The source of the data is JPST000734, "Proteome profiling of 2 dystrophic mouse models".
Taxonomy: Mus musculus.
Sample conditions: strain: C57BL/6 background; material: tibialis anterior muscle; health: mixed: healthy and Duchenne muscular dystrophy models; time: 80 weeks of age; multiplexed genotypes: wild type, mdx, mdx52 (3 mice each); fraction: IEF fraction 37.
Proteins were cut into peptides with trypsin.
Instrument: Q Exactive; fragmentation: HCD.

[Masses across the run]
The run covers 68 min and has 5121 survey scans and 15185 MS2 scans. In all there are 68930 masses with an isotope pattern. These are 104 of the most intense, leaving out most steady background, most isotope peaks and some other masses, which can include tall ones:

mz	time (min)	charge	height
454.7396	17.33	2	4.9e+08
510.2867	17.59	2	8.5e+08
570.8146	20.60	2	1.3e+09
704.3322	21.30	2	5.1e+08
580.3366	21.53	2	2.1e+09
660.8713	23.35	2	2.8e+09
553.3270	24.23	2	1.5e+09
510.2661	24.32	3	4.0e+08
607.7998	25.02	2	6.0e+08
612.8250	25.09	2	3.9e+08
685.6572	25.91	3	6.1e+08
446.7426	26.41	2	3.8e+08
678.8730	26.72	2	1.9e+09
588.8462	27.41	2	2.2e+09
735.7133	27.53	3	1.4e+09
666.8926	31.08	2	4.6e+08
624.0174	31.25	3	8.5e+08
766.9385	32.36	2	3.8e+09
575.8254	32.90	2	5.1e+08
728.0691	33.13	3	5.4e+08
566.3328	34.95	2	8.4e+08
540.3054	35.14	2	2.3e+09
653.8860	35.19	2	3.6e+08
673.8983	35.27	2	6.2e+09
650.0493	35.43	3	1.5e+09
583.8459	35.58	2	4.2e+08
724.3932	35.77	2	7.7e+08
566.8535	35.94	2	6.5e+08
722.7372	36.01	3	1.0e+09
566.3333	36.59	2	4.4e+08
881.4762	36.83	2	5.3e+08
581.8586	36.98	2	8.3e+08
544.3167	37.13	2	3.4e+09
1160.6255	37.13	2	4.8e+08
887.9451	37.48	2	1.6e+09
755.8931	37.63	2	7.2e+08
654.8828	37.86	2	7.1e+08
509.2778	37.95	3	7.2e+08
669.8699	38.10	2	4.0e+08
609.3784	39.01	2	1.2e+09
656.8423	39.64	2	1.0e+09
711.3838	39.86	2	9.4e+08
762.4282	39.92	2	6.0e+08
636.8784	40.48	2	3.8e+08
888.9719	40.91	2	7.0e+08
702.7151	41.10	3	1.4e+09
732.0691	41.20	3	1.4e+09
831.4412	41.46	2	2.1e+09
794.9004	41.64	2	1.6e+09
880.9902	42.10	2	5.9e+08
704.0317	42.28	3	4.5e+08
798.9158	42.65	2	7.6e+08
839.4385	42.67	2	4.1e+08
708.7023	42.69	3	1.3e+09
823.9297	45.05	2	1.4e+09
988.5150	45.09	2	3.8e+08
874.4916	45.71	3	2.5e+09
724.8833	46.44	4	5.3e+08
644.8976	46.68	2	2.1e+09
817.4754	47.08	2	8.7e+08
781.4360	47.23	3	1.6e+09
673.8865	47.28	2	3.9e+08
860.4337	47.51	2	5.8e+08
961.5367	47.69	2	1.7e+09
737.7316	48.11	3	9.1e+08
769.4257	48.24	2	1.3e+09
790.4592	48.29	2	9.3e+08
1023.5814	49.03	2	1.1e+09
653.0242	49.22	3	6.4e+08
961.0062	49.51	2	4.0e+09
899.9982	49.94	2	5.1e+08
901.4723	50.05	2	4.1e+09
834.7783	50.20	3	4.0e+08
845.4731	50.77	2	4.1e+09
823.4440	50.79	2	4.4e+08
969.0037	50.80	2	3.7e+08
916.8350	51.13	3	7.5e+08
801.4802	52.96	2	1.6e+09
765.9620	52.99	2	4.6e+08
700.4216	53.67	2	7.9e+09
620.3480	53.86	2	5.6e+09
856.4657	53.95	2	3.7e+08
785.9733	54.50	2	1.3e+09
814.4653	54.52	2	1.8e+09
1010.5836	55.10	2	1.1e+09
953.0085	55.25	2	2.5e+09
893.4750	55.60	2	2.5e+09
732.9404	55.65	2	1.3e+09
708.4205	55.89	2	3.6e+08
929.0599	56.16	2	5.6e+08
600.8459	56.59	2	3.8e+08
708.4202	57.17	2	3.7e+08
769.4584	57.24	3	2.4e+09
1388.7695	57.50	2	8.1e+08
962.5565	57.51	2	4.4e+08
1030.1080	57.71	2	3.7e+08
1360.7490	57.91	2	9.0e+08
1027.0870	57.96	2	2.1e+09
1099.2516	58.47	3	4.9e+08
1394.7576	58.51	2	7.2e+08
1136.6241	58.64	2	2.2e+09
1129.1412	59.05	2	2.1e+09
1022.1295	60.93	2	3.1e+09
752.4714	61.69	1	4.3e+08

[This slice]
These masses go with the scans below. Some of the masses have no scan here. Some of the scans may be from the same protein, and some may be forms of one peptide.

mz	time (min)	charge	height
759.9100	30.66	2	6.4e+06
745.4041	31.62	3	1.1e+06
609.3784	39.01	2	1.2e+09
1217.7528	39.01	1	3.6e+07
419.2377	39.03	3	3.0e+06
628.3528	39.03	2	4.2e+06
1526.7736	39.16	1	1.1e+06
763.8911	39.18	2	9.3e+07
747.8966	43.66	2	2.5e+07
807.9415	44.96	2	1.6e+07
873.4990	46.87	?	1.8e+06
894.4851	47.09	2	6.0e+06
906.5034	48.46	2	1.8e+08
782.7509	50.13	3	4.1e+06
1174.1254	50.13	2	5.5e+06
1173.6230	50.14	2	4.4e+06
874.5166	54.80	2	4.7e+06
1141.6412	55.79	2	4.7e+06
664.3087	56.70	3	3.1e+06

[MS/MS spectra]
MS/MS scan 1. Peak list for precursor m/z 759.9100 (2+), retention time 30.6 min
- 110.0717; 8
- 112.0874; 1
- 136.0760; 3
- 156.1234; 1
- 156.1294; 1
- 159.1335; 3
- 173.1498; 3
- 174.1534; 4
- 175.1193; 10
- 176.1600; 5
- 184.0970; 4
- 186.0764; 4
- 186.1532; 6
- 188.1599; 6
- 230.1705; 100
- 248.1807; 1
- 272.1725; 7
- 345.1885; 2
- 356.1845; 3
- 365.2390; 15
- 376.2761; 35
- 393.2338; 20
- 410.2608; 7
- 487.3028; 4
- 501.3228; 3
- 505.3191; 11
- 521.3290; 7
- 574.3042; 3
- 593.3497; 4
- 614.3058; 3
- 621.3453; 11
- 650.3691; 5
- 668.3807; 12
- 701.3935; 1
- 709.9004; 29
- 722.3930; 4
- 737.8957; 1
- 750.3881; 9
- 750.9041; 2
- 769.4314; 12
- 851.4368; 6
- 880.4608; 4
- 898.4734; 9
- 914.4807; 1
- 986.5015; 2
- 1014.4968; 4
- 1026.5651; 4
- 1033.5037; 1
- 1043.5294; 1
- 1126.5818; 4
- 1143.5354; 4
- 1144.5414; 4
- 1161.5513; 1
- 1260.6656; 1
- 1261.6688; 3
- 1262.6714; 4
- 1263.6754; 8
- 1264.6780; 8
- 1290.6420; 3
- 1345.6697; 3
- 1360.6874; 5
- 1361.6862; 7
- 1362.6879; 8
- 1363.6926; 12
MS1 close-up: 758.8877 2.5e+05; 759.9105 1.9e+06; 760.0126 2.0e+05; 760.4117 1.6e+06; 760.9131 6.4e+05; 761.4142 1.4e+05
Proposed sequence: [TMT6plex]-YK[Succinyl]ETYEK[TMT6plex] (fairly confident)
Peak annotations:
- 110.0717; 8 "none"
- 112.0874; 1 "none"
- 136.0760; 3 "imm Y"
- 156.1234; 1 "none"
- 156.1294; 1 "none"
- 159.1335; 3 "none"
- 173.1498; 3 "none"
- 174.1534; 4 "none"
- 175.1193; 10 "none"
- 176.1600; 5 "none"
- 184.0970; 4 "none"
- 186.0764; 4 "none"
- 186.1532; 6 "none"
- 188.1599; 6 "none"
- 230.1705; 100 "tag ion"
- 248.1807; 1 "none"
- 272.1725; 7 "none"
- 345.1885; 2 "none"
- 356.1845; 3 "none"
- 365.2390; 15 "a1"
- 376.2761; 35 "y1"
- 393.2338; 20 "b1"
- 410.2608; 7 "none"
- 487.3028; 4 "none"
- 501.3228; 3 "none"
- 505.3191; 11 "y2"
- 521.3290; 7 "none"
- 574.3042; 3 "none"
- 593.3497; 4 "a2"
- 614.3058; 3 "none"
- 621.3453; 11 "b2"
- 650.3691; 5 "y3-18"
- 668.3807; 12 "y3"
- 701.3935; 1 "none"
- 709.9004; 29 "none"
- 722.3930; 4 "a3"
- 737.8957; 1 "none"
- 750.3881; 9 "b3"
- 750.9041; 2 "precursor-18^2"
- 769.4314; 12 "y4"
- 851.4368; 6 "b4"
- 880.4608; 4 "y5-18"
- 898.4734; 9 "y5"
- 914.4807; 1 "none"
- 986.5015; 2 "a5"
- 1014.4968; 4 "b5"
- 1026.5651; 4 "none"
- 1033.5037; 1 "none"
- 1043.5294; 1 "none"
- 1126.5818; 4 "y6"
- 1143.5354; 4 "b6"
- 1144.5414; 4 "b6 M+1"
- 1161.5513; 1 "none"
- 1260.6656; 1 "none"
- 1261.6688; 3 "none"
- 1262.6714; 4 "none"
- 1263.6754; 8 "none"
- 1264.6780; 8 "none"
- 1290.6420; 3 "none"
- 1345.6697; 3 "none"
- 1360.6874; 5 "none"
- 1361.6862; 7 "none"
- 1362.6879; 8 "none"
- 1363.6926; 12 "none"

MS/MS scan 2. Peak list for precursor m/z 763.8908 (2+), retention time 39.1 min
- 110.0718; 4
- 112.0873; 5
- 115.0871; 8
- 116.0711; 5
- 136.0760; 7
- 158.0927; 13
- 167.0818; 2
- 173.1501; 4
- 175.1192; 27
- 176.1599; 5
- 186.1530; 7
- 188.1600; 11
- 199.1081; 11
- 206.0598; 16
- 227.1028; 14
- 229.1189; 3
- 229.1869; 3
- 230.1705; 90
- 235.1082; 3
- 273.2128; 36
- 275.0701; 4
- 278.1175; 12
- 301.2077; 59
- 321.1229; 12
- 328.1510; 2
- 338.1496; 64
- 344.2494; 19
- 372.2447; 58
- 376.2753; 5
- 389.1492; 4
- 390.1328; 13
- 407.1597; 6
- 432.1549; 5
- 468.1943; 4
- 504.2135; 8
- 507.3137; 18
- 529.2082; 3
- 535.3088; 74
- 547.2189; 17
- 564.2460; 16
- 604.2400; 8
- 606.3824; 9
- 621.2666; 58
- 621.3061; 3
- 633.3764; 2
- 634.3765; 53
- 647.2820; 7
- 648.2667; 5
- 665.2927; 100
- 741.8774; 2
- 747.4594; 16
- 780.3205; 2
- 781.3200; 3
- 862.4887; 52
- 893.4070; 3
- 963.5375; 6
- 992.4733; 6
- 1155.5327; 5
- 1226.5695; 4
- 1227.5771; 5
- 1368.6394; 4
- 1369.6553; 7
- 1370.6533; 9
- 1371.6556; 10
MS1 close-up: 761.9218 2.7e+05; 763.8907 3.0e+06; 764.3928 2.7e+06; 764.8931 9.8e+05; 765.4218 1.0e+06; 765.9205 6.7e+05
Proposed sequence: [TMT6plex]-AAYVLDTPEM[Dioxidation]R (fairly confident)
Peak annotations:
- 110.0718; 4 "none"
- 112.0873; 5 "imm R-17"
- 115.0871; 8 "none"
- 116.0711; 5 "none"
- 136.0760; 7 "imm Y"
- 158.0927; 13 "y1-17"
- 167.0818; 2 "none"
- 173.1501; 4 "none"
- 175.1192; 27 "y1"
- 176.1599; 5 "none"
- 186.1530; 7 "none"
- 188.1600; 11 "none"
- 199.1081; 11 "int. TP"
- 206.0598; 16 "none"
- 227.1028; 14 "int. PE"
- 229.1189; 3 "int. LD"
- 229.1869; 3 "none"
- 230.1705; 90 "tag ion"
- 235.1082; 3 "int. AY"
- 273.2128; 36 "a1"
- 275.0701; 4 "none"
- 278.1175; 12 "none"
- 301.2077; 59 "b1"
- 321.1229; 12 "y2-17"
- 328.1510; 2 "int. TPE"
- 338.1496; 64 "y2"
- 344.2494; 19 "a2"
- 372.2447; 58 "b2"
- 376.2753; 5 "none"
- 389.1492; 4 "none"
- 390.1328; 13 "int. PEM[Dioxidation]"
- 407.1597; 6 "none"
- 432.1549; 5 "none"
- 468.1943; 4 "none"
- 504.2135; 8 "none"
- 507.3137; 18 "a3"
- 529.2082; 3 "none"
- 535.3088; 74 "b3"
- 547.2189; 17 "y4-17"
- 564.2460; 16 "y4"
- 604.2400; 8 "none"
- 606.3824; 9 "a4"
- 621.2666; 58 "none"
- 621.3061; 3 "none"
- 633.3764; 2 "none"
- 634.3765; 53 "b4"
- 647.2820; 7 "y5-18"
- 648.2667; 5 "y5-17"
- 665.2927; 100 "y5"
- 741.8774; 2 "none"
- 747.4594; 16 "b5"
- 780.3205; 2 "y6"
- 781.3200; 3 "none"
- 862.4887; 52 "b6"
- 893.4070; 3 "y7"
- 963.5375; 6 "b7"
- 992.4733; 6 "y8"
- 1155.5327; 5 "y9"
- 1226.5695; 4 "y10"
- 1227.5771; 5 "y10 M+1"
- 1368.6394; 4 "none"
- 1369.6553; 7 "none"
- 1370.6533; 9 "none"
- 1371.6556; 10 "none"

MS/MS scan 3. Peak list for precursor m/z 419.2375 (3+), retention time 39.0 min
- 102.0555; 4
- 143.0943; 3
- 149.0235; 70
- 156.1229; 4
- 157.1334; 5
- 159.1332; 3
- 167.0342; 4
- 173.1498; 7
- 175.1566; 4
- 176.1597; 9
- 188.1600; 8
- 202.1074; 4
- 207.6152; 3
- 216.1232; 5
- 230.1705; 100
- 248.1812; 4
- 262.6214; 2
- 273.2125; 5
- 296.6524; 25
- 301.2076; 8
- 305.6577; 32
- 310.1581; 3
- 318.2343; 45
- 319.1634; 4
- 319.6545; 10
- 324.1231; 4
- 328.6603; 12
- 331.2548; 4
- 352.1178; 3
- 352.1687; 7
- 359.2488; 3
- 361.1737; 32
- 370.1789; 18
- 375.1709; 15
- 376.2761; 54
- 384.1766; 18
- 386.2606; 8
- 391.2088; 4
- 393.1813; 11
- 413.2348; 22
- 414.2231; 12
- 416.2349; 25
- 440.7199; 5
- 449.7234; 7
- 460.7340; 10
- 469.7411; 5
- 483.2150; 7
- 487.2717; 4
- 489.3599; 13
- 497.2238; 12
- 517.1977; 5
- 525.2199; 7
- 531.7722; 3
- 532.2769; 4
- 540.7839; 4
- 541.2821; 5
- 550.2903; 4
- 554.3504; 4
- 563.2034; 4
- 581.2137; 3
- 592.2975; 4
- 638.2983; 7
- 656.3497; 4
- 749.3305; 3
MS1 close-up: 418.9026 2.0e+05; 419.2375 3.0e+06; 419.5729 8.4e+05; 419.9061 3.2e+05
Proposed sequence: [TMT6plex]-ADAIEIK[TMT6plex] and a calcium ion in place of two protons (+37.947 Da), position not fixed by the fragments (fairly confident)
Peak annotations:
- 102.0555; 4 "imm E"
- 143.0943; 3 "none"
- 149.0235; 70 "none"
- 156.1229; 4 "none"
- 157.1334; 5 "none"
- 159.1332; 3 "none"
- 167.0342; 4 "none"
- 173.1498; 7 "none"
- 175.1566; 4 "none"
- 176.1597; 9 "none"
- 188.1600; 8 "none"
- 202.1074; 4 "none"
- 207.6152; 3 "none"
- 216.1232; 5 "none"
- 230.1705; 100 "tag ion"
- 248.1812; 4 "none"
- 262.6214; 2 "none"
- 273.2125; 5 "a1"
- 296.6524; 25 "none"
- 301.2076; 8 "b1"
- 305.6577; 32 "none"
- 310.1581; 3 "none"
- 318.2343; 45 "none"
- 319.1634; 4 "none"
- 319.6545; 10 "none"
- 324.1231; 4 "none"
- 328.6603; 12 "none"
- 331.2548; 4 "none"
- 352.1178; 3 "none"
- 352.1687; 7 "none"
- 359.2488; 3 "y1-17"
- 361.1737; 32 "none"
- 370.1789; 18 "none"
- 375.1709; 15 "none"
- 376.2761; 54 "y1"
- 384.1766; 18 "none"
- 386.2606; 8 "none"
- 391.2088; 4 "none"
- 393.1813; 11 "none"
- 413.2348; 22 "precursor-18^3"
- 414.2231; 12 "none"
- 416.2349; 25 "none"
- 440.7199; 5 "none"
- 449.7234; 7 "none"
- 460.7340; 10 "none"
- 469.7411; 5 "y6-17^2"
- 483.2150; 7 "none"
- 487.2717; 4 "none"
- 489.3599; 13 "y2"
- 497.2238; 12 "a3"
- 517.1977; 5 "none"
- 525.2199; 7 "b3"
- 531.7722; 3 "none"
- 532.2769; 4 "none"
- 540.7839; 4 "none"
- 541.2821; 5 "none"
- 550.2903; 4 "none"
- 554.3504; 4 "none"
- 563.2034; 4 "none"
- 581.2137; 3 "none"
- 592.2975; 4 "none"
- 638.2983; 7 "b4"
- 656.3497; 4 "none"
- 749.3305; 3 "b5-18"

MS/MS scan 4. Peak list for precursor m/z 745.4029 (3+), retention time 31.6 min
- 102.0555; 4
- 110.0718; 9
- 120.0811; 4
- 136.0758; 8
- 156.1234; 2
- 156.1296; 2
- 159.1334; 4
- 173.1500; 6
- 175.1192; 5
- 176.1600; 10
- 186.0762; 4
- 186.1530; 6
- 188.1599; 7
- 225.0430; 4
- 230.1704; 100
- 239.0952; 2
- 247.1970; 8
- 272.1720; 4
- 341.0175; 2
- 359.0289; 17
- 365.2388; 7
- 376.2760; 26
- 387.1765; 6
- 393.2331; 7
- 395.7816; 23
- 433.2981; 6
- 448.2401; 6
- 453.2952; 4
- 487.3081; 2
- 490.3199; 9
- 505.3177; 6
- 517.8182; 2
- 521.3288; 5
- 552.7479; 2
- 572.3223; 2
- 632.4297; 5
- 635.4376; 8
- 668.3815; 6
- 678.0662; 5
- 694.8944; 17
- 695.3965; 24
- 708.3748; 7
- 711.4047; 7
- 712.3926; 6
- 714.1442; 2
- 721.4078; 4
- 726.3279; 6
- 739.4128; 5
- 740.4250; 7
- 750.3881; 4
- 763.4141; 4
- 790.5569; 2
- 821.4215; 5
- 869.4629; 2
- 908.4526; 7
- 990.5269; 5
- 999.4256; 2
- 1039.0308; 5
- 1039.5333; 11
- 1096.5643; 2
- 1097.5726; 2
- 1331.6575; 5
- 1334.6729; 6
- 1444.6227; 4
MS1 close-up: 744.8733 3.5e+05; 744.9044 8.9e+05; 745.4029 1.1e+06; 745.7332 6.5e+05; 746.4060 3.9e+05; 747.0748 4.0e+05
Proposed sequence: [TMT6plex]-SYK[Succinyl]AEYEEDK[TMT6plex]GK[TMT6plex] (fairly confident)
Peak annotations:
- 102.0555; 4 "imm E"
- 110.0718; 9 "none"
- 120.0811; 4 "none"
- 136.0758; 8 "imm Y"
- 156.1234; 2 "none"
- 156.1296; 2 "none"
- 159.1334; 4 "none"
- 173.1500; 6 "none"
- 175.1192; 5 "none"
- 176.1600; 10 "none"
- 186.0762; 4 "none"
- 186.1530; 6 "none"
- 188.1599; 7 "none"
- 225.0430; 4 "none"
- 230.1704; 100 "tag ion"
- 239.0952; 2 "none"
- 247.1970; 8 "none"
- 272.1720; 4 "none"
- 341.0175; 2 "none"
- 359.0289; 17 "none"
- 365.2388; 7 "none"
- 376.2760; 26 "y1"
- 387.1765; 6 "none"
- 393.2331; 7 "none"
- 395.7816; 23 "y3^2"
- 433.2981; 6 "y2"
- 448.2401; 6 "none"
- 453.2952; 4 "y4^2"
- 487.3081; 2 "none"
- 490.3199; 9 "none"
- 505.3177; 6 "none"
- 517.8182; 2 "y5^2"
- 521.3288; 5 "none"
- 552.7479; 2 "none"
- 572.3223; 2 "none"
- 632.4297; 5 "none"
- 635.4376; 8 "none"
- 668.3815; 6 "none"
- 678.0662; 5 "none"
- 694.8944; 17 "none"
- 695.3965; 24 "none"
- 708.3748; 7 "b3"
- 711.4047; 7 "none"
- 712.3926; 6 "none"
- 714.1442; 2 "none"
- 721.4078; 4 "none"
- 726.3279; 6 "none"
- 739.4128; 5 "none"
- 740.4250; 7 "none"
- 750.3881; 4 "none"
- 763.4141; 4 "none"
- 790.5569; 2 "y3"
- 821.4215; 5 "none"
- 869.4629; 2 "none"
- 908.4526; 7 "b5"
- 990.5269; 5 "none"
- 999.4256; 2 "none"
- 1039.0308; 5 "none"
- 1039.5333; 11 "none"
- 1096.5643; 2 "none"
- 1097.5726; 2 "none"
- 1331.6575; 5 "none"
- 1334.6729; 6 "none"
- 1444.6227; 4 "b9"

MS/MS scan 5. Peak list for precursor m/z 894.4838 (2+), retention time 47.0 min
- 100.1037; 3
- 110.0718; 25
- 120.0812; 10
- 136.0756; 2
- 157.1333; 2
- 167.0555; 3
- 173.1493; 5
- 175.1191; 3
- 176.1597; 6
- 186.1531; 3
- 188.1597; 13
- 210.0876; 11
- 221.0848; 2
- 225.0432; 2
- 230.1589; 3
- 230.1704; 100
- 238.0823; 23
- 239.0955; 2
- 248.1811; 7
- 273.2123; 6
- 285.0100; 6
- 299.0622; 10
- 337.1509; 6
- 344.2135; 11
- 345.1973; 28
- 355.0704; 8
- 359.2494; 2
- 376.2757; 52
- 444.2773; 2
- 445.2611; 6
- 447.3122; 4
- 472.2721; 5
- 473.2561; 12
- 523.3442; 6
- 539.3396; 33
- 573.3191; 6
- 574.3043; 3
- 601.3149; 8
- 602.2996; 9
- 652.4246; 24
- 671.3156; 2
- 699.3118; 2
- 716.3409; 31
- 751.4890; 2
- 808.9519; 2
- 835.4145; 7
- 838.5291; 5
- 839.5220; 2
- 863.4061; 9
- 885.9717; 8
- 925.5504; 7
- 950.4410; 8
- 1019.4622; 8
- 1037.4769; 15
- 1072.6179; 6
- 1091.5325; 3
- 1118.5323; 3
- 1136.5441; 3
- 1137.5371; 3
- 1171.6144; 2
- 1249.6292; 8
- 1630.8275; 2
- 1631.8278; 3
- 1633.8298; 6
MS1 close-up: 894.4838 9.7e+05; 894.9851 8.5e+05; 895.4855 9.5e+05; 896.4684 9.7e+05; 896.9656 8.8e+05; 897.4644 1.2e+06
Proposed sequence: [TMT6plex]-N[Deamidated]QENFSSVLYK[TMT6plex] (leaning) or [TMT6plex]-NQ[Deamidated]ENFSSVLYK[TMT6plex] (doubtful) or [TMT6plex]-NQEN[Deamidated]FSSVLYK[TMT6plex] (doubtful)
Too few site-determining ions to place the modification firmly.
Peak annotations (top candidate):
- 100.1037; 3 "none"
- 110.0718; 25 "none"
- 120.0812; 10 "imm F"
- 136.0756; 2 "imm Y"
- 157.1333; 2 "none"
- 167.0555; 3 "none"
- 173.1493; 5 "none"
- 175.1191; 3 "none"
- 176.1597; 6 "none"
- 186.1531; 3 "none"
- 188.1597; 13 "none"
- 210.0876; 11 "none"
- 221.0848; 2 "none"
- 225.0432; 2 "none"
- 230.1589; 3 "none"
- 230.1704; 100 "tag ion"
- 238.0823; 23 "none"
- 239.0955; 2 "none"
- 248.1811; 7 "none"
- 273.2123; 6 "none"
- 285.0100; 6 "none"
- 299.0622; 10 "none"
- 337.1509; 6 "none"
- 344.2135; 11 "none"
- 345.1973; 28 "b1"
- 355.0704; 8 "none"
- 359.2494; 2 "y1-17"
- 376.2757; 52 "y1"
- 444.2773; 2 "none"
- 445.2611; 6 "a2"
- 447.3122; 4 "none"
- 472.2721; 5 "none"
- 473.2561; 12 "b2"
- 523.3442; 6 "none"
- 539.3396; 33 "y2"
- 573.3191; 6 "none"
- 574.3043; 3 "a3"
- 601.3149; 8 "none"
- 602.2996; 9 "b3"
- 652.4246; 24 "y3"
- 671.3156; 2 "none"
- 699.3118; 2 "b4-17"
- 716.3409; 31 "b4"
- 751.4890; 2 "y4"
- 808.9519; 2 "none"
- 835.4145; 7 "a5"
- 838.5291; 5 "y5"
- 839.5220; 2 "none"
- 863.4061; 9 "b5"
- 885.9717; 8 "precursor-17^2"
- 925.5504; 7 "y6"
- 950.4410; 8 "b6"
- 1019.4622; 8 "b7-18"
- 1037.4769; 15 "b7"
- 1072.6179; 6 "y7"
- 1091.5325; 3 "none"
- 1118.5323; 3 "b8-18"
- 1136.5441; 3 "b8"
- 1137.5371; 3 "none"
- 1171.6144; 2 "none"
- 1249.6292; 8 "b9"
- 1630.8275; 2 "none"
- 1631.8278; 3 "none"
- 1633.8298; 6 "none"

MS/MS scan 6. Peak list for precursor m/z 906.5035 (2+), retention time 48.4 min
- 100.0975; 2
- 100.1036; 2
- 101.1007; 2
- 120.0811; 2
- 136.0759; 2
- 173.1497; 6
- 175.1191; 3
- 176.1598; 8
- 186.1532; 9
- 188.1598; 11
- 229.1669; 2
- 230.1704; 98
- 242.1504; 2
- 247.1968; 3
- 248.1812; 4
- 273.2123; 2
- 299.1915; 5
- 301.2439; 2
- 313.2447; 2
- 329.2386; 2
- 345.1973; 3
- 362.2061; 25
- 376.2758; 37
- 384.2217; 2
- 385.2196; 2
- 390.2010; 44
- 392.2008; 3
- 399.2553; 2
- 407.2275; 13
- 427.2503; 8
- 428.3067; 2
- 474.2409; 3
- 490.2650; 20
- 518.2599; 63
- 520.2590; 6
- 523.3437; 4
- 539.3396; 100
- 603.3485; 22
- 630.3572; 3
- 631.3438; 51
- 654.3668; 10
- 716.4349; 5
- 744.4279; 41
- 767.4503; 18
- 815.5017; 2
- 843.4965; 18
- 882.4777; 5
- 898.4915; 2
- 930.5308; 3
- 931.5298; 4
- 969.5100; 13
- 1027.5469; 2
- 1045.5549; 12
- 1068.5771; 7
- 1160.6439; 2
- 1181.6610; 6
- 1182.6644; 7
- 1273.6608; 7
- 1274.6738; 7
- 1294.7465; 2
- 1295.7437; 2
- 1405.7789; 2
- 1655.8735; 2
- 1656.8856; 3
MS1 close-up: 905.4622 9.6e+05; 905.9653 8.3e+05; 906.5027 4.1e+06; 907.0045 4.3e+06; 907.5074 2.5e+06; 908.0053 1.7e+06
Proposed sequence: [TMT6plex]-C[Carbamidomethyl]QILVSDIDYK[TMT6plex] (confident)
Peak annotations:
- 100.0975; 2 "none"
- 100.1036; 2 "none"
- 101.1007; 2 "none"
- 120.0811; 2 "none"
- 136.0759; 2 "imm Y"
- 173.1497; 6 "none"
- 175.1191; 3 "none"
- 176.1598; 8 "none"
- 186.1532; 9 "none"
- 188.1598; 11 "none"
- 229.1669; 2 "none"
- 230.1704; 98 "tag ion"
- 242.1504; 2 "int. QI"
- 247.1968; 3 "none"
- 248.1812; 4 "none"
- 273.2123; 2 "none"
- 299.1915; 5 "none"
- 301.2439; 2 "none"
- 313.2447; 2 "none"
- 329.2386; 2 "none"
- 345.1973; 3 "none"
- 362.2061; 25 "a1"
- 376.2758; 37 "y1"
- 384.2217; 2 "none"
- 385.2196; 2 "none"
- 390.2010; 44 "b1"
- 392.2008; 3 "none"
- 399.2553; 2 "none"
- 407.2275; 13 "none"
- 427.2503; 8 "none"
- 428.3067; 2 "none"
- 474.2409; 3 "none"
- 490.2650; 20 "a2"
- 518.2599; 63 "b2"
- 520.2590; 6 "none"
- 523.3437; 4 "none"
- 539.3396; 100 "y2"
- 603.3485; 22 "a3"
- 630.3572; 3 "none"
- 631.3438; 51 "b3"
- 654.3668; 10 "y3"
- 716.4349; 5 "a4"
- 744.4279; 41 "b4"
- 767.4503; 18 "y4"
- 815.5017; 2 "a5"
- 843.4965; 18 "b5"
- 882.4777; 5 "y5"
- 898.4915; 2 "none"
- 930.5308; 3 "b6"
- 931.5298; 4 "b6 M+1"
- 969.5100; 13 "y6"
- 1027.5469; 2 "b7-18"
- 1045.5549; 12 "b7"
- 1068.5771; 7 "y7"
- 1160.6439; 2 "none"
- 1181.6610; 6 "y8"
- 1182.6644; 7 "y8 M+1"
- 1273.6608; 7 "b9"
- 1274.6738; 7 "b9 M+1"
- 1294.7465; 2 "y9"
- 1295.7437; 2 "y9 M+1"
- 1405.7789; 2 "y10-17"
- 1655.8735; 2 "none"
- 1656.8856; 3 "none"

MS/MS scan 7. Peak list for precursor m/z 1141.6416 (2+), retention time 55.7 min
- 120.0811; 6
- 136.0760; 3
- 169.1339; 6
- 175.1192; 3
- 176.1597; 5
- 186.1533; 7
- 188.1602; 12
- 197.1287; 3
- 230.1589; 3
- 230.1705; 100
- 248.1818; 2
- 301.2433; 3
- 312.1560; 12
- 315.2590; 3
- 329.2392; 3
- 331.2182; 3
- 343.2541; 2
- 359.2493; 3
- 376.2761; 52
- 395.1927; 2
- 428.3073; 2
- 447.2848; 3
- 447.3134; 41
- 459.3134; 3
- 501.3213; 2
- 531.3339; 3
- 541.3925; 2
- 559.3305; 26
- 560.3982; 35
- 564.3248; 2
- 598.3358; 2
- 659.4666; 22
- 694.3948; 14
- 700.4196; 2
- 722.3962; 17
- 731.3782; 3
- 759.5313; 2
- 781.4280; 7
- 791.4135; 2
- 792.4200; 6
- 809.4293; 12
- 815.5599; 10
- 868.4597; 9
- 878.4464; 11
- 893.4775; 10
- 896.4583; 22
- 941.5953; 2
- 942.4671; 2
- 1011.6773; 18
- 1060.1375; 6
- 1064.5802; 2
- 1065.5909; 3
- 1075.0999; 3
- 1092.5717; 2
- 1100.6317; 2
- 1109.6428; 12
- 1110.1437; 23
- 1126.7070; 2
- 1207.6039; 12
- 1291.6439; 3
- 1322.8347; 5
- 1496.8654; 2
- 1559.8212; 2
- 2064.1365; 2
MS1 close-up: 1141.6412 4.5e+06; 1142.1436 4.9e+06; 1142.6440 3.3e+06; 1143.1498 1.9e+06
Proposed sequence: [TMT6plex]-TK[Succinyl]YSSPVDM[Oxidation]LGVVLAK[TMT6plex] (fairly confident)
Peak annotations:
- 120.0811; 6 "none"
- 136.0760; 3 "imm Y"
- 169.1339; 6 "int. PV-28"
- 175.1192; 3 "none"
- 176.1597; 5 "none"
- 186.1533; 7 "none"
- 188.1602; 12 "none"
- 197.1287; 3 "int. PV"
- 230.1589; 3 "none"
- 230.1705; 100 "tag ion"
- 248.1818; 2 "none"
- 301.2433; 3 "none"
- 312.1560; 12 "int. PVD"
- 315.2590; 3 "none"
- 329.2392; 3 "none"
- 331.2182; 3 "b1"
- 343.2541; 2 "none"
- 359.2493; 3 "y1-17"
- 376.2761; 52 "y1"
- 395.1927; 2 "none"
- 428.3073; 2 "none"
- 447.2848; 3 "none"
- 447.3134; 41 "y2"
- 459.3134; 3 "none"
- 501.3213; 2 "none"
- 531.3339; 3 "a2"
- 541.3925; 2 "none"
- 559.3305; 26 "b2"
- 560.3982; 35 "y3"
- 564.3248; 2 "none"
- 598.3358; 2 "none"
- 659.4666; 22 "y4"
- 694.3948; 14 "a3"
- 700.4196; 2 "none"
- 722.3962; 17 "b3"
- 731.3782; 3 "none"
- 759.5313; 2 "none"
- 781.4280; 7 "a4"
- 791.4135; 2 "b4-18"
- 792.4200; 6 "none"
- 809.4293; 12 "b4"
- 815.5599; 10 "y6"
- 868.4597; 9 "a5"
- 878.4464; 11 "b5-18"
- 893.4775; 10 "none"
- 896.4583; 22 "b5"
- 941.5953; 2 "none"
- 942.4671; 2 "none"
- 1011.6773; 18 "y8-64"
- 1060.1375; 6 "none"
- 1064.5802; 2 "a7"
- 1065.5909; 3 "none"
- 1075.0999; 3 "none"
- 1092.5717; 2 "b7"
- 1100.6317; 2 "none"
- 1109.6428; 12 "precursor-64^2"
- 1110.1437; 23 "precursor-64^2 M+1"
- 1126.7070; 2 "y9-64"
- 1207.6039; 12 "b8"
- 1291.6439; 3 "none"
- 1322.8347; 5 "y11-64"
- 1496.8654; 2 "none"
- 1559.8212; 2 "b12-64"
- 2064.1365; 2 "none"

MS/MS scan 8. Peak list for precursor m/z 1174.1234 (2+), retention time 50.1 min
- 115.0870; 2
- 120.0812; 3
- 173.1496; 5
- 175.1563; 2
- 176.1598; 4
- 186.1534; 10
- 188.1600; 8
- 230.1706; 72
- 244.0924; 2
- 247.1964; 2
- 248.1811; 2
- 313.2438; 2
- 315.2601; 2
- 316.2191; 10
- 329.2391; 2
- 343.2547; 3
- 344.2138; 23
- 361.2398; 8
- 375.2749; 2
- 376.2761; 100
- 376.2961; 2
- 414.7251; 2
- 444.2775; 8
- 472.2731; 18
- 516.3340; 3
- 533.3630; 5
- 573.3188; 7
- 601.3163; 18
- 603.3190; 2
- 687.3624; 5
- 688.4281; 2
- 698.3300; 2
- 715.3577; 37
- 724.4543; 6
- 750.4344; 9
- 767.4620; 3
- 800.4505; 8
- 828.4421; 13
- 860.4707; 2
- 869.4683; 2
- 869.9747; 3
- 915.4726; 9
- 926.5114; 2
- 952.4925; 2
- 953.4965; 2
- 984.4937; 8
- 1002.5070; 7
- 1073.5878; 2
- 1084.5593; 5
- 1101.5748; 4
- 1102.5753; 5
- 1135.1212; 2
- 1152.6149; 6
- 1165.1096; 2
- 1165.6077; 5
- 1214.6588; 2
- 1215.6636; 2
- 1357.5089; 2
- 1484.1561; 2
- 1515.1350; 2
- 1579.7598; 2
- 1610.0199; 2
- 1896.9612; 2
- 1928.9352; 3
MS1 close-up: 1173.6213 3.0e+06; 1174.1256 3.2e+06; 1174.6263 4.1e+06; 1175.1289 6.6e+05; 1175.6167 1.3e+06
Proposed sequence: [TMT6plex]-NQENISSVLYSDSFRK[TMT6plex] picked at isotope +2 (fairly confident)
Peak annotations:
- 115.0870; 2 "none"
- 120.0812; 3 "imm F"
- 173.1496; 5 "none"
- 175.1563; 2 "none"
- 176.1598; 4 "none"
- 186.1534; 10 "none"
- 188.1600; 8 "none"
- 230.1706; 72 "tag ion"
- 244.0924; 2 "int. EN"
- 247.1964; 2 "none"
- 248.1811; 2 "none"
- 313.2438; 2 "none"
- 315.2601; 2 "none"
- 316.2191; 10 "a1"
- 329.2391; 2 "none"
- 343.2547; 3 "none"
- 344.2138; 23 "b1"
- 361.2398; 8 "none"
- 375.2749; 2 "none"
- 376.2761; 100 "y1"
- 376.2961; 2 "none"
- 414.7251; 2 "none"
- 444.2775; 8 "a2"
- 472.2731; 18 "b2"
- 516.3340; 3 "none"
- 533.3630; 5 "none"
- 573.3188; 7 "a3"
- 601.3163; 18 "b3"
- 603.3190; 2 "none"
- 687.3624; 5 "a4"
- 688.4281; 2 "none"
- 698.3300; 2 "b4-17"
- 715.3577; 37 "b4"
- 724.4543; 6 "none"
- 750.4344; 9 "none"
- 767.4620; 3 "none"
- 800.4505; 8 "a5"
- 828.4421; 13 "b5"
- 860.4707; 2 "none"
- 869.4683; 2 "none"
- 869.9747; 3 "none"
- 915.4726; 9 "b6"
- 926.5114; 2 "none"
- 952.4925; 2 "none"
- 953.4965; 2 "none"
- 984.4937; 8 "b7-18"
- 1002.5070; 7 "b7"
- 1073.5878; 2 "none"
- 1084.5593; 5 "none"
- 1101.5748; 4 "b8"
- 1102.5753; 5 "b8 M+1"
- 1135.1212; 2 "none"
- 1152.6149; 6 "none"
- 1165.1096; 2 "none"
- 1165.6077; 5 "none"
- 1214.6588; 2 "b9"
- 1215.6636; 2 "b9 M+1"
- 1357.5089; 2 "none"
- 1484.1561; 2 "none"
- 1515.1350; 2 "none"
- 1579.7598; 2 "none"
- 1610.0199; 2 "none"
- 1896.9612; 2 "none"
- 1928.9352; 3 "none"

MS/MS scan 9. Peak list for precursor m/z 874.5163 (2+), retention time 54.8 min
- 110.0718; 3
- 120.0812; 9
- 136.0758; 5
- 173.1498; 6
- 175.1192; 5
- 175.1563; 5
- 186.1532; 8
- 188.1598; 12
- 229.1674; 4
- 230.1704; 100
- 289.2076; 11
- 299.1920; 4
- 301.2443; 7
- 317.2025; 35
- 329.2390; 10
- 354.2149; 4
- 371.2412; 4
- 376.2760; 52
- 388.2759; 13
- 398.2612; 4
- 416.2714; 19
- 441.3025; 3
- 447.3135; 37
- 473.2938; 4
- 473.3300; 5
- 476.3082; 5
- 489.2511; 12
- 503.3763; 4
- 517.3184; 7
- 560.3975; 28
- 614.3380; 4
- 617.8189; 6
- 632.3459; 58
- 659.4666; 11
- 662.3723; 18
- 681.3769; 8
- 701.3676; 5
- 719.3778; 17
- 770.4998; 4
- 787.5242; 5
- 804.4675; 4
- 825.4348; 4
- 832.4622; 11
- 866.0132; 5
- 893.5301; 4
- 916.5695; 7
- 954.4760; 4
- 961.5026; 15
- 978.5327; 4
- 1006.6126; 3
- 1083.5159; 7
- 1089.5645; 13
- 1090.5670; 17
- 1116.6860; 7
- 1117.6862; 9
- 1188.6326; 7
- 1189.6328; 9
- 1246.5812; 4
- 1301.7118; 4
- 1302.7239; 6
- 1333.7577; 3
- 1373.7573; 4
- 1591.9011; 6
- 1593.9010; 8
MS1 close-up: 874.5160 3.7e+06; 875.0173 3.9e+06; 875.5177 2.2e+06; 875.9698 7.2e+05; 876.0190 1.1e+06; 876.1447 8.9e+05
Proposed sequence: [TMT6plex]-SVTDSLEQVLAK[TMT6plex] (confident)
Peak annotations:
- 110.0718; 3 "none"
- 120.0812; 9 "none"
- 136.0758; 5 "none"
- 173.1498; 6 "none"
- 175.1192; 5 "none"
- 175.1563; 5 "none"
- 186.1532; 8 "none"
- 188.1598; 12 "none"
- 229.1674; 4 "none"
- 230.1704; 100 "tag ion"
- 289.2076; 11 "a1"
- 299.1920; 4 "none"
- 301.2443; 7 "none"
- 317.2025; 35 "b1"
- 329.2390; 10 "none"
- 354.2149; 4 "none"
- 371.2412; 4 "none"
- 376.2760; 52 "y1"
- 388.2759; 13 "a2"
- 398.2612; 4 "b2-18"
- 416.2714; 19 "b2"
- 441.3025; 3 "none"
- 447.3135; 37 "y2"
- 473.2938; 4 "none"
- 473.3300; 5 "none"
- 476.3082; 5 "none"
- 489.2511; 12 "none"
- 503.3763; 4 "none"
- 517.3184; 7 "b3"
- 560.3975; 28 "y3"
- 614.3380; 4 "b4-18"
- 617.8189; 6 "none"
- 632.3459; 58 "b4"
- 659.4666; 11 "y4"
- 662.3723; 18 "none"
- 681.3769; 8 "none"
- 701.3676; 5 "b5-18"
- 719.3778; 17 "b5"
- 770.4998; 4 "y5-17"
- 787.5242; 5 "y5"
- 804.4675; 4 "a6"
- 825.4348; 4 "none"
- 832.4622; 11 "b6"
- 866.0132; 5 "none"
- 893.5301; 4 "none"
- 916.5695; 7 "y6"
- 954.4760; 4 "none"
- 961.5026; 15 "b7"
- 978.5327; 4 "none"
- 1006.6126; 3 "none"
- 1083.5159; 7 "none"
- 1089.5645; 13 "b8"
- 1090.5670; 17 "b8 M+1"
- 1116.6860; 7 "y8"
- 1117.6862; 9 "y8 M+1"
- 1188.6326; 7 "b9"
- 1189.6328; 9 "b9 M+1"
- 1246.5812; 4 "none"
- 1301.7118; 4 "b10"
- 1302.7239; 6 "b10 M+1"
- 1333.7577; 3 "none"
- 1373.7573; 4 "none"
- 1591.9011; 6 "none"
- 1593.9010; 8 "none"

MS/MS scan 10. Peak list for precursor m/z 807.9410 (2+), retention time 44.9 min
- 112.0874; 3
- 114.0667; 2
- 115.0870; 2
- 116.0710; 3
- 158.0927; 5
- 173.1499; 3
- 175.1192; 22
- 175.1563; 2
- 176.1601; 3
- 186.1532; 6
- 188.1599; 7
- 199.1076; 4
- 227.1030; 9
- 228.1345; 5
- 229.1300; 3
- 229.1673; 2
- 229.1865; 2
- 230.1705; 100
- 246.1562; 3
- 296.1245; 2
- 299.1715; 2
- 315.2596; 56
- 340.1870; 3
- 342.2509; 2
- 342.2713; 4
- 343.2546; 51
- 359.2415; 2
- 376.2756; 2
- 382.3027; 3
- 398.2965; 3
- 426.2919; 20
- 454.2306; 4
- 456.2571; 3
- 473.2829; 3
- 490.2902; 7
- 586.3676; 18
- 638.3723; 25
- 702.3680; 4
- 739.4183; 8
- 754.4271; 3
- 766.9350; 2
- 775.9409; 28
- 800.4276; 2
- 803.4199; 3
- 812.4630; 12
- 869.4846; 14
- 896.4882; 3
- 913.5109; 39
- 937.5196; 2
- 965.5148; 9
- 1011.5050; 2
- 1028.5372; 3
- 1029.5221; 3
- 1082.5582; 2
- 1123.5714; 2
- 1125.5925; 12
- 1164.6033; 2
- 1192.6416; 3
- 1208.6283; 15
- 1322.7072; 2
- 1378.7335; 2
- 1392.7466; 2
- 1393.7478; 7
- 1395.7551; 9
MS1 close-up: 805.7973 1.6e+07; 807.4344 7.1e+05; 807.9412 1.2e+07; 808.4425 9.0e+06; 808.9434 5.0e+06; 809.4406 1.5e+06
Proposed sequence: [TMT6plex]-IM[Oxidation]PDTPEINLAR (confident)
Peak annotations:
- 112.0874; 3 "imm R-17"
- 114.0667; 2 "none"
- 115.0870; 2 "none"
- 116.0710; 3 "none"
- 158.0927; 5 "y1-17"
- 173.1499; 3 "none"
- 175.1192; 22 "y1"
- 175.1563; 2 "none"
- 176.1601; 3 "none"
- 186.1532; 6 "none"
- 188.1599; 7 "none"
- 199.1076; 4 "int. TP"
- 227.1030; 9 "int. PE"
- 228.1345; 5 "int. IN"
- 229.1300; 3 "y2-17"
- 229.1673; 2 "none"
- 229.1865; 2 "none"
- 230.1705; 100 "tag ion"
- 246.1562; 3 "y2"
- 296.1245; 2 "none"
- 299.1715; 2 "int. NLA"
- 315.2596; 56 "a1"
- 340.1870; 3 "int. PEI"
- 342.2509; 2 "none"
- 342.2713; 4 "none"
- 343.2546; 51 "b1"
- 359.2415; 2 "y3"
- 376.2756; 2 "none"
- 382.3027; 3 "none"
- 398.2965; 3 "none"
- 426.2919; 20 "b2-64"
- 454.2306; 4 "int. PEIN"
- 456.2571; 3 "y4-17"
- 473.2829; 3 "y4"
- 490.2902; 7 "b2"
- 586.3676; 18 "y5"
- 638.3723; 25 "b4-64"
- 702.3680; 4 "b4"
- 739.4183; 8 "b5-64"
- 754.4271; 3 "none"
- 766.9350; 2 "none"
- 775.9409; 28 "precursor-64^2"
- 800.4276; 2 "none"
- 803.4199; 3 "b5"
- 812.4630; 12 "y7"
- 869.4846; 14 "none"
- 896.4882; 3 "y8-17"
- 913.5109; 39 "y8"
- 937.5196; 2 "none"
- 965.5148; 9 "b7-64"
- 1011.5050; 2 "b7-18"
- 1028.5372; 3 "y9"
- 1029.5221; 3 "b7"
- 1082.5582; 2 "none"
- 1123.5714; 2 "none"
- 1125.5925; 12 "y10"
- 1164.6033; 2 "none"
- 1192.6416; 3 "b9-64"
- 1208.6283; 15 "y11-64"
- 1322.7072; 2 "none"
- 1378.7335; 2 "none"
- 1392.7466; 2 "none"
- 1393.7478; 7 "none"
- 1395.7551; 9 "none"

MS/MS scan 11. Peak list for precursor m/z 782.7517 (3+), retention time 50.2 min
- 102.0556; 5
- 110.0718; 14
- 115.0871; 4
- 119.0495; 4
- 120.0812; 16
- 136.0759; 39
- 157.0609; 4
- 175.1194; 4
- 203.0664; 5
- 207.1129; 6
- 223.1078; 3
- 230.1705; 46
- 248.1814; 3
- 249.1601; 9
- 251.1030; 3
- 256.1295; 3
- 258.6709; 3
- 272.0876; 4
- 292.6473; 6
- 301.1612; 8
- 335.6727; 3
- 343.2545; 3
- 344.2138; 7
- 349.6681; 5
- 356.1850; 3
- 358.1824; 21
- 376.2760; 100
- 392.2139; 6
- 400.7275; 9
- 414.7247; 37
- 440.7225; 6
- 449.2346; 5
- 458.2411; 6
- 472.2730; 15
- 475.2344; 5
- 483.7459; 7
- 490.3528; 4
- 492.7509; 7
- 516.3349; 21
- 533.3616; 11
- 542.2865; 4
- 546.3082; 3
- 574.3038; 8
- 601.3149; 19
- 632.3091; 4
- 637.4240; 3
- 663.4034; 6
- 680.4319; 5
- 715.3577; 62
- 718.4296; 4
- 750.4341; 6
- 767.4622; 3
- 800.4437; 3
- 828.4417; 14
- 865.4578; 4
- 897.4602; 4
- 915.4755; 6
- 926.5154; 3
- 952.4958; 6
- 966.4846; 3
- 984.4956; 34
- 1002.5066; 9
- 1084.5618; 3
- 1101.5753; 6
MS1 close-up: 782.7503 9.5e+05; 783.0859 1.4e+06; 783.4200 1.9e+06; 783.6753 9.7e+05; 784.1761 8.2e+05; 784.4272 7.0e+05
Proposed sequence: [TMT6plex]-NQENISSVLYSDSFR[Deamidated]K[TMT6plex] (fairly confident)
Peak annotations:
- 102.0556; 5 "imm E"
- 110.0718; 14 "none"
- 115.0871; 4 "none"
- 119.0495; 4 "none"
- 120.0812; 16 "imm F"
- 136.0759; 39 "imm Y"
- 157.0609; 4 "none"
- 175.1194; 4 "none"
- 203.0664; 5 "int. SD"
- 207.1129; 6 "none"
- 223.1078; 3 "int. YS-28"
- 230.1705; 46 "tag ion"
- 248.1814; 3 "none"
- 249.1601; 9 "none"
- 251.1030; 3 "int. YS"
- 256.1295; 3 "none"
- 258.6709; 3 "y2-17^2"
- 272.0876; 4 "none"
- 292.6473; 6 "none"
- 301.1612; 8 "none"
- 335.6727; 3 "none"
- 343.2545; 3 "none"
- 344.2138; 7 "b1"
- 349.6681; 5 "none"
- 356.1850; 3 "none"
- 358.1824; 21 "none"
- 376.2760; 100 "y1"
- 392.2139; 6 "none"
- 400.7275; 9 "none"
- 414.7247; 37 "none"
- 440.7225; 6 "none"
- 449.2346; 5 "none"
- 458.2411; 6 "none"
- 472.2730; 15 "b2"
- 475.2344; 5 "none"
- 483.7459; 7 "none"
- 490.3528; 4 "none"
- 492.7509; 7 "none"
- 516.3349; 21 "y2-17"
- 533.3616; 11 "y2"
- 542.2865; 4 "none"
- 546.3082; 3 "none"
- 574.3038; 8 "none"
- 601.3149; 19 "b3"
- 632.3091; 4 "none"
- 637.4240; 3 "none"
- 663.4034; 6 "y3-17"
- 680.4319; 5 "y3"
- 715.3577; 62 "b4"
- 718.4296; 4 "none"
- 750.4341; 6 "y4-17"
- 767.4622; 3 "y4"
- 800.4437; 3 "a5"
- 828.4417; 14 "b5"
- 865.4578; 4 "y5-17"
- 897.4602; 4 "b6-18"
- 915.4755; 6 "b6"
- 926.5154; 3 "none"
- 952.4958; 6 "y6-17"
- 966.4846; 3 "none"
- 984.4956; 34 "b7-18"
- 1002.5066; 9 "b7"
- 1084.5618; 3 "none"
- 1101.5753; 6 "b8"

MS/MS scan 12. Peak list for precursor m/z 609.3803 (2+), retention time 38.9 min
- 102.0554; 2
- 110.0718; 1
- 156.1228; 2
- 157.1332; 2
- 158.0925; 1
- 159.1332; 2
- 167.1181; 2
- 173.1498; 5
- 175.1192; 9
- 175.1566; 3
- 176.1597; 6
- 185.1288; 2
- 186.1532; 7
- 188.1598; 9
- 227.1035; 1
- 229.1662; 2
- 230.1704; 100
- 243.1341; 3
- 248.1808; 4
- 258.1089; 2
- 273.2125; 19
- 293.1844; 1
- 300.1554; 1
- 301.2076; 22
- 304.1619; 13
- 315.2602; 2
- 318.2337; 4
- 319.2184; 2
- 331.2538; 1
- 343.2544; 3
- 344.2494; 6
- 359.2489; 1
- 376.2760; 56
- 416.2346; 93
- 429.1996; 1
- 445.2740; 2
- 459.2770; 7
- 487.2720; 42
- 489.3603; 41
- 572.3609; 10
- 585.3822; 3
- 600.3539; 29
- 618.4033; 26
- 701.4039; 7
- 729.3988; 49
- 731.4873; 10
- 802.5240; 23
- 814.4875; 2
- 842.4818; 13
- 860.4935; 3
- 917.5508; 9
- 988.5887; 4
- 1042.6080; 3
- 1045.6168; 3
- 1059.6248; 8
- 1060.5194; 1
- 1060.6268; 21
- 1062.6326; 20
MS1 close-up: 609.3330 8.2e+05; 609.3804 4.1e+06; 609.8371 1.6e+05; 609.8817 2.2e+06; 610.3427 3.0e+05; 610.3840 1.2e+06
Relative to scan 3, the neutral mass is about 37.94 Da lighter. Recurring here: that scan's b1, y1 and y2. Shifted by that mass: scan 3's b3 to 487.2720, b4 to 600.3539.
Proposed sequence: [TMT6plex]-ADAIEIK[TMT6plex] (confident)
Peak annotations:
- 102.0554; 2 "imm E"
- 110.0718; 1 "none"
- 156.1228; 2 "none"
- 157.1332; 2 "int. AI-28"
- 158.0925; 1 "none"
- 159.1332; 2 "none"
- 167.1181; 2 "none"
- 173.1498; 5 "none"
- 175.1192; 9 "none"
- 175.1566; 3 "none"
- 176.1597; 6 "none"
- 185.1288; 2 "int. AI"
- 186.1532; 7 "none"
- 188.1598; 9 "none"
- 227.1035; 1 "none"
- 229.1662; 2 "none"
- 230.1704; 100 "tag ion"
- 243.1341; 3 "int. IE"
- 248.1808; 4 "none"
- 258.1089; 2 "none"
- 273.2125; 19 "a1"
- 293.1844; 1 "none"
- 300.1554; 1 "int. DAI"
- 301.2076; 22 "b1"
- 304.1619; 13 "none"
- 315.2602; 2 "none"
- 318.2337; 4 "none"
- 319.2184; 2 "none"
- 331.2538; 1 "none"
- 343.2544; 3 "none"
- 344.2494; 6 "none"
- 359.2489; 1 "y1-17"
- 376.2760; 56 "y1"
- 416.2346; 93 "b2"
- 429.1996; 1 "int. DAIE"
- 445.2740; 2 "none"
- 459.2770; 7 "y6^2"
- 487.2720; 42 "b3"
- 489.3603; 41 "y2"
- 572.3609; 10 "a4"
- 585.3822; 3 "none"
- 600.3539; 29 "b4"
- 618.4033; 26 "y3"
- 701.4039; 7 "a5"
- 729.3988; 49 "b5"
- 731.4873; 10 "y4"
- 802.5240; 23 "y5"
- 814.4875; 2 "a6"
- 842.4818; 13 "b6"
- 860.4935; 3 "none"
- 917.5508; 9 "y6"
- 988.5887; 4 "none"
- 1042.6080; 3 "none"
- 1045.6168; 3 "none"
- 1059.6248; 8 "none"
- 1060.5194; 1 "none"
- 1060.6268; 21 "none"
- 1062.6326; 20 "none"

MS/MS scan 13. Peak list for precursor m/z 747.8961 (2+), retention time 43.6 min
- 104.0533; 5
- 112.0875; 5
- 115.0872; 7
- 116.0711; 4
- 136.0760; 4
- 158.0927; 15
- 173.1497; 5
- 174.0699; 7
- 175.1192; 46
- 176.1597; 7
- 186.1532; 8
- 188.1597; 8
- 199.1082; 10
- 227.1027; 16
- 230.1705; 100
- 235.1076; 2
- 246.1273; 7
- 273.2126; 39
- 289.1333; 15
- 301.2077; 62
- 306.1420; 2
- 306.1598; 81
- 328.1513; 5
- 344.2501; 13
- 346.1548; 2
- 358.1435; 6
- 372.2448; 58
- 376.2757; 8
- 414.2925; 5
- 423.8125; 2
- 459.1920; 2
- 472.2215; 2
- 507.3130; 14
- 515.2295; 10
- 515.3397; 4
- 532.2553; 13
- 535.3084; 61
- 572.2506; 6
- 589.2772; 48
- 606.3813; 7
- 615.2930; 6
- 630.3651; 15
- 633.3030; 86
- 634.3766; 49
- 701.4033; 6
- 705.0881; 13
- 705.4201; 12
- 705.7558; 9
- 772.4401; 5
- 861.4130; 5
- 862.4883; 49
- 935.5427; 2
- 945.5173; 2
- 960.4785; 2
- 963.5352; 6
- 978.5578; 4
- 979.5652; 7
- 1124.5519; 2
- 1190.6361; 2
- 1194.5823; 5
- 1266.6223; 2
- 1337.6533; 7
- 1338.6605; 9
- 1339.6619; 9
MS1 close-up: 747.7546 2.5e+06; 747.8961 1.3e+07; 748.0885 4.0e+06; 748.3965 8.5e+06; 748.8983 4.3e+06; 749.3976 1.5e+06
Compared with scan 2, the neutral mass is about 31.99 Da lighter. Shared peaks include scan 2's b1, b2, b3, b4, b6, b7 and y1. Moved by the same mass: scan 2's y2 to 306.1598, y4 to 532.2553, y5 to 633.3030, y7 to 861.4130, y8 to 960.4785.
Proposed sequence: [TMT6plex]-AAYVLDTPEMR (confident)
Peak annotations:
- 104.0533; 5 "imm M"
- 112.0875; 5 "imm R-17"
- 115.0872; 7 "none"
- 116.0711; 4 "none"
- 136.0760; 4 "imm Y"
- 158.0927; 15 "y1-17"
- 173.1497; 5 "none"
- 174.0699; 7 "none"
- 175.1192; 46 "y1"
- 176.1597; 7 "none"
- 186.1532; 8 "none"
- 188.1597; 8 "none"
- 199.1082; 10 "int. TP"
- 227.1027; 16 "int. PE"
- 230.1705; 100 "tag ion"
- 235.1076; 2 "int. AY"
- 246.1273; 7 "none"
- 273.2126; 39 "a1"
- 289.1333; 15 "y2-17"
- 301.2077; 62 "b1"
- 306.1420; 2 "none"
- 306.1598; 81 "y2"
- 328.1513; 5 "int. TPE"
- 344.2501; 13 "a2"
- 346.1548; 2 "none"
- 358.1435; 6 "int. PEM"
- 372.2448; 58 "b2"
- 376.2757; 8 "none"
- 414.2925; 5 "none"
- 423.8125; 2 "none"
- 459.1920; 2 "int. TPEM"
- 472.2215; 2 "none"
- 507.3130; 14 "a3"
- 515.2295; 10 "y4-17"
- 515.3397; 4 "none"
- 532.2553; 13 "y4"
- 535.3084; 61 "b3"
- 572.2506; 6 "none"
- 589.2772; 48 "y10-17^2"
- 606.3813; 7 "a4"
- 615.2930; 6 "y5-18"
- 630.3651; 15 "none"
- 633.3030; 86 "y5"
- 634.3766; 49 "b4"
- 701.4033; 6 "none"
- 705.0881; 13 "none"
- 705.4201; 12 "none"
- 705.7558; 9 "none"
- 772.4401; 5 "none"
- 861.4130; 5 "y7"
- 862.4883; 49 "b6"
- 935.5427; 2 "a7"
- 945.5173; 2 "b7-18"
- 960.4785; 2 "y8"
- 963.5352; 6 "b7"
- 978.5578; 4 "none"
- 979.5652; 7 "none"
- 1124.5519; 2 "none"
- 1190.6361; 2 "none"
- 1194.5823; 5 "y10"
- 1266.6223; 2 "none"
- 1337.6533; 7 "none"
- 1338.6605; 9 "none"
- 1339.6619; 9 "none"

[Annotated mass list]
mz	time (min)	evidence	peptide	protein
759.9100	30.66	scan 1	[TMT6plex]-YK[Succinyl]ETYEK[TMT6plex]	Neb
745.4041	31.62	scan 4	[TMT6plex]-SYK[Succinyl]AEYEEDK[TMT6plex]GK[TMT6plex]	Neb
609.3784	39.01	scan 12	[TMT6plex]-ADAIEIK[TMT6plex]	Neb
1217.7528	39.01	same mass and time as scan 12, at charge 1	[TMT6plex]-ADAIEIK[TMT6plex]	Neb
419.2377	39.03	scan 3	[TMT6plex]-ADAIEIK[TMT6plex] plus a calcium ion in place of two protons (+37.947 Da), site not determined	Neb
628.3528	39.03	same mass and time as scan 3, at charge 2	[TMT6plex]-ADAIEIK[TMT6plex] and a calcium ion in place of two protons (+37.947 Da), position not fixed by the fragments	Neb
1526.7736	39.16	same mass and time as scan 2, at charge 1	[TMT6plex]-AAYVLDTPEM[Dioxidation]R	Neb
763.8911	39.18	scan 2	[TMT6plex]-AAYVLDTPEM[Dioxidation]R	Neb
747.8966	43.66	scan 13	[TMT6plex]-AAYVLDTPEMR	Neb
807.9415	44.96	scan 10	[TMT6plex]-IM[Oxidation]PDTPEINLAR	Neb
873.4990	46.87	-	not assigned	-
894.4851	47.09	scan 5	[TMT6plex]-N[Deamidated]QENFSSVLYK[TMT6plex] (site uncertain)	Neb
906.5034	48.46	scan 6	[TMT6plex]-C[Carbamidomethyl]QILVSDIDYK[TMT6plex]	Neb
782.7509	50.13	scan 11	[TMT6plex]-NQENISSVLYSDSFR[Deamidated]K[TMT6plex]	Neb
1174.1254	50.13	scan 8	[TMT6plex]-NQENISSVLYSDSFRK[TMT6plex] picked at isotope +2	Neb
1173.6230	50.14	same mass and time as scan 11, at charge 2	[TMT6plex]-NQENISSVLYSDSFR[Deamidated]K[TMT6plex]	Neb
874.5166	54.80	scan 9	[TMT6plex]-SVTDSLEQVLAK[TMT6plex]	Neb
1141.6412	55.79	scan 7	[TMT6plex]-TK[Succinyl]YSSPVDM[Oxidation]LGVVLAK[TMT6plex]	Neb
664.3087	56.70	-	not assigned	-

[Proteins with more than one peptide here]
- Scans 1, 2, 3, 4, 5, 6, 7, 8, 9, 10, 11, 12 and 13: 10 peptides of Nebulin (Neb, A0A571BF58). These scans cover residues 699-710, 2593-2608, 2939-2950, 3096-3106, 4227-4233, 4675-4686, 5219-5225, 6997-7007, 7245-7260 and 7266-7276 of its 7523 residues.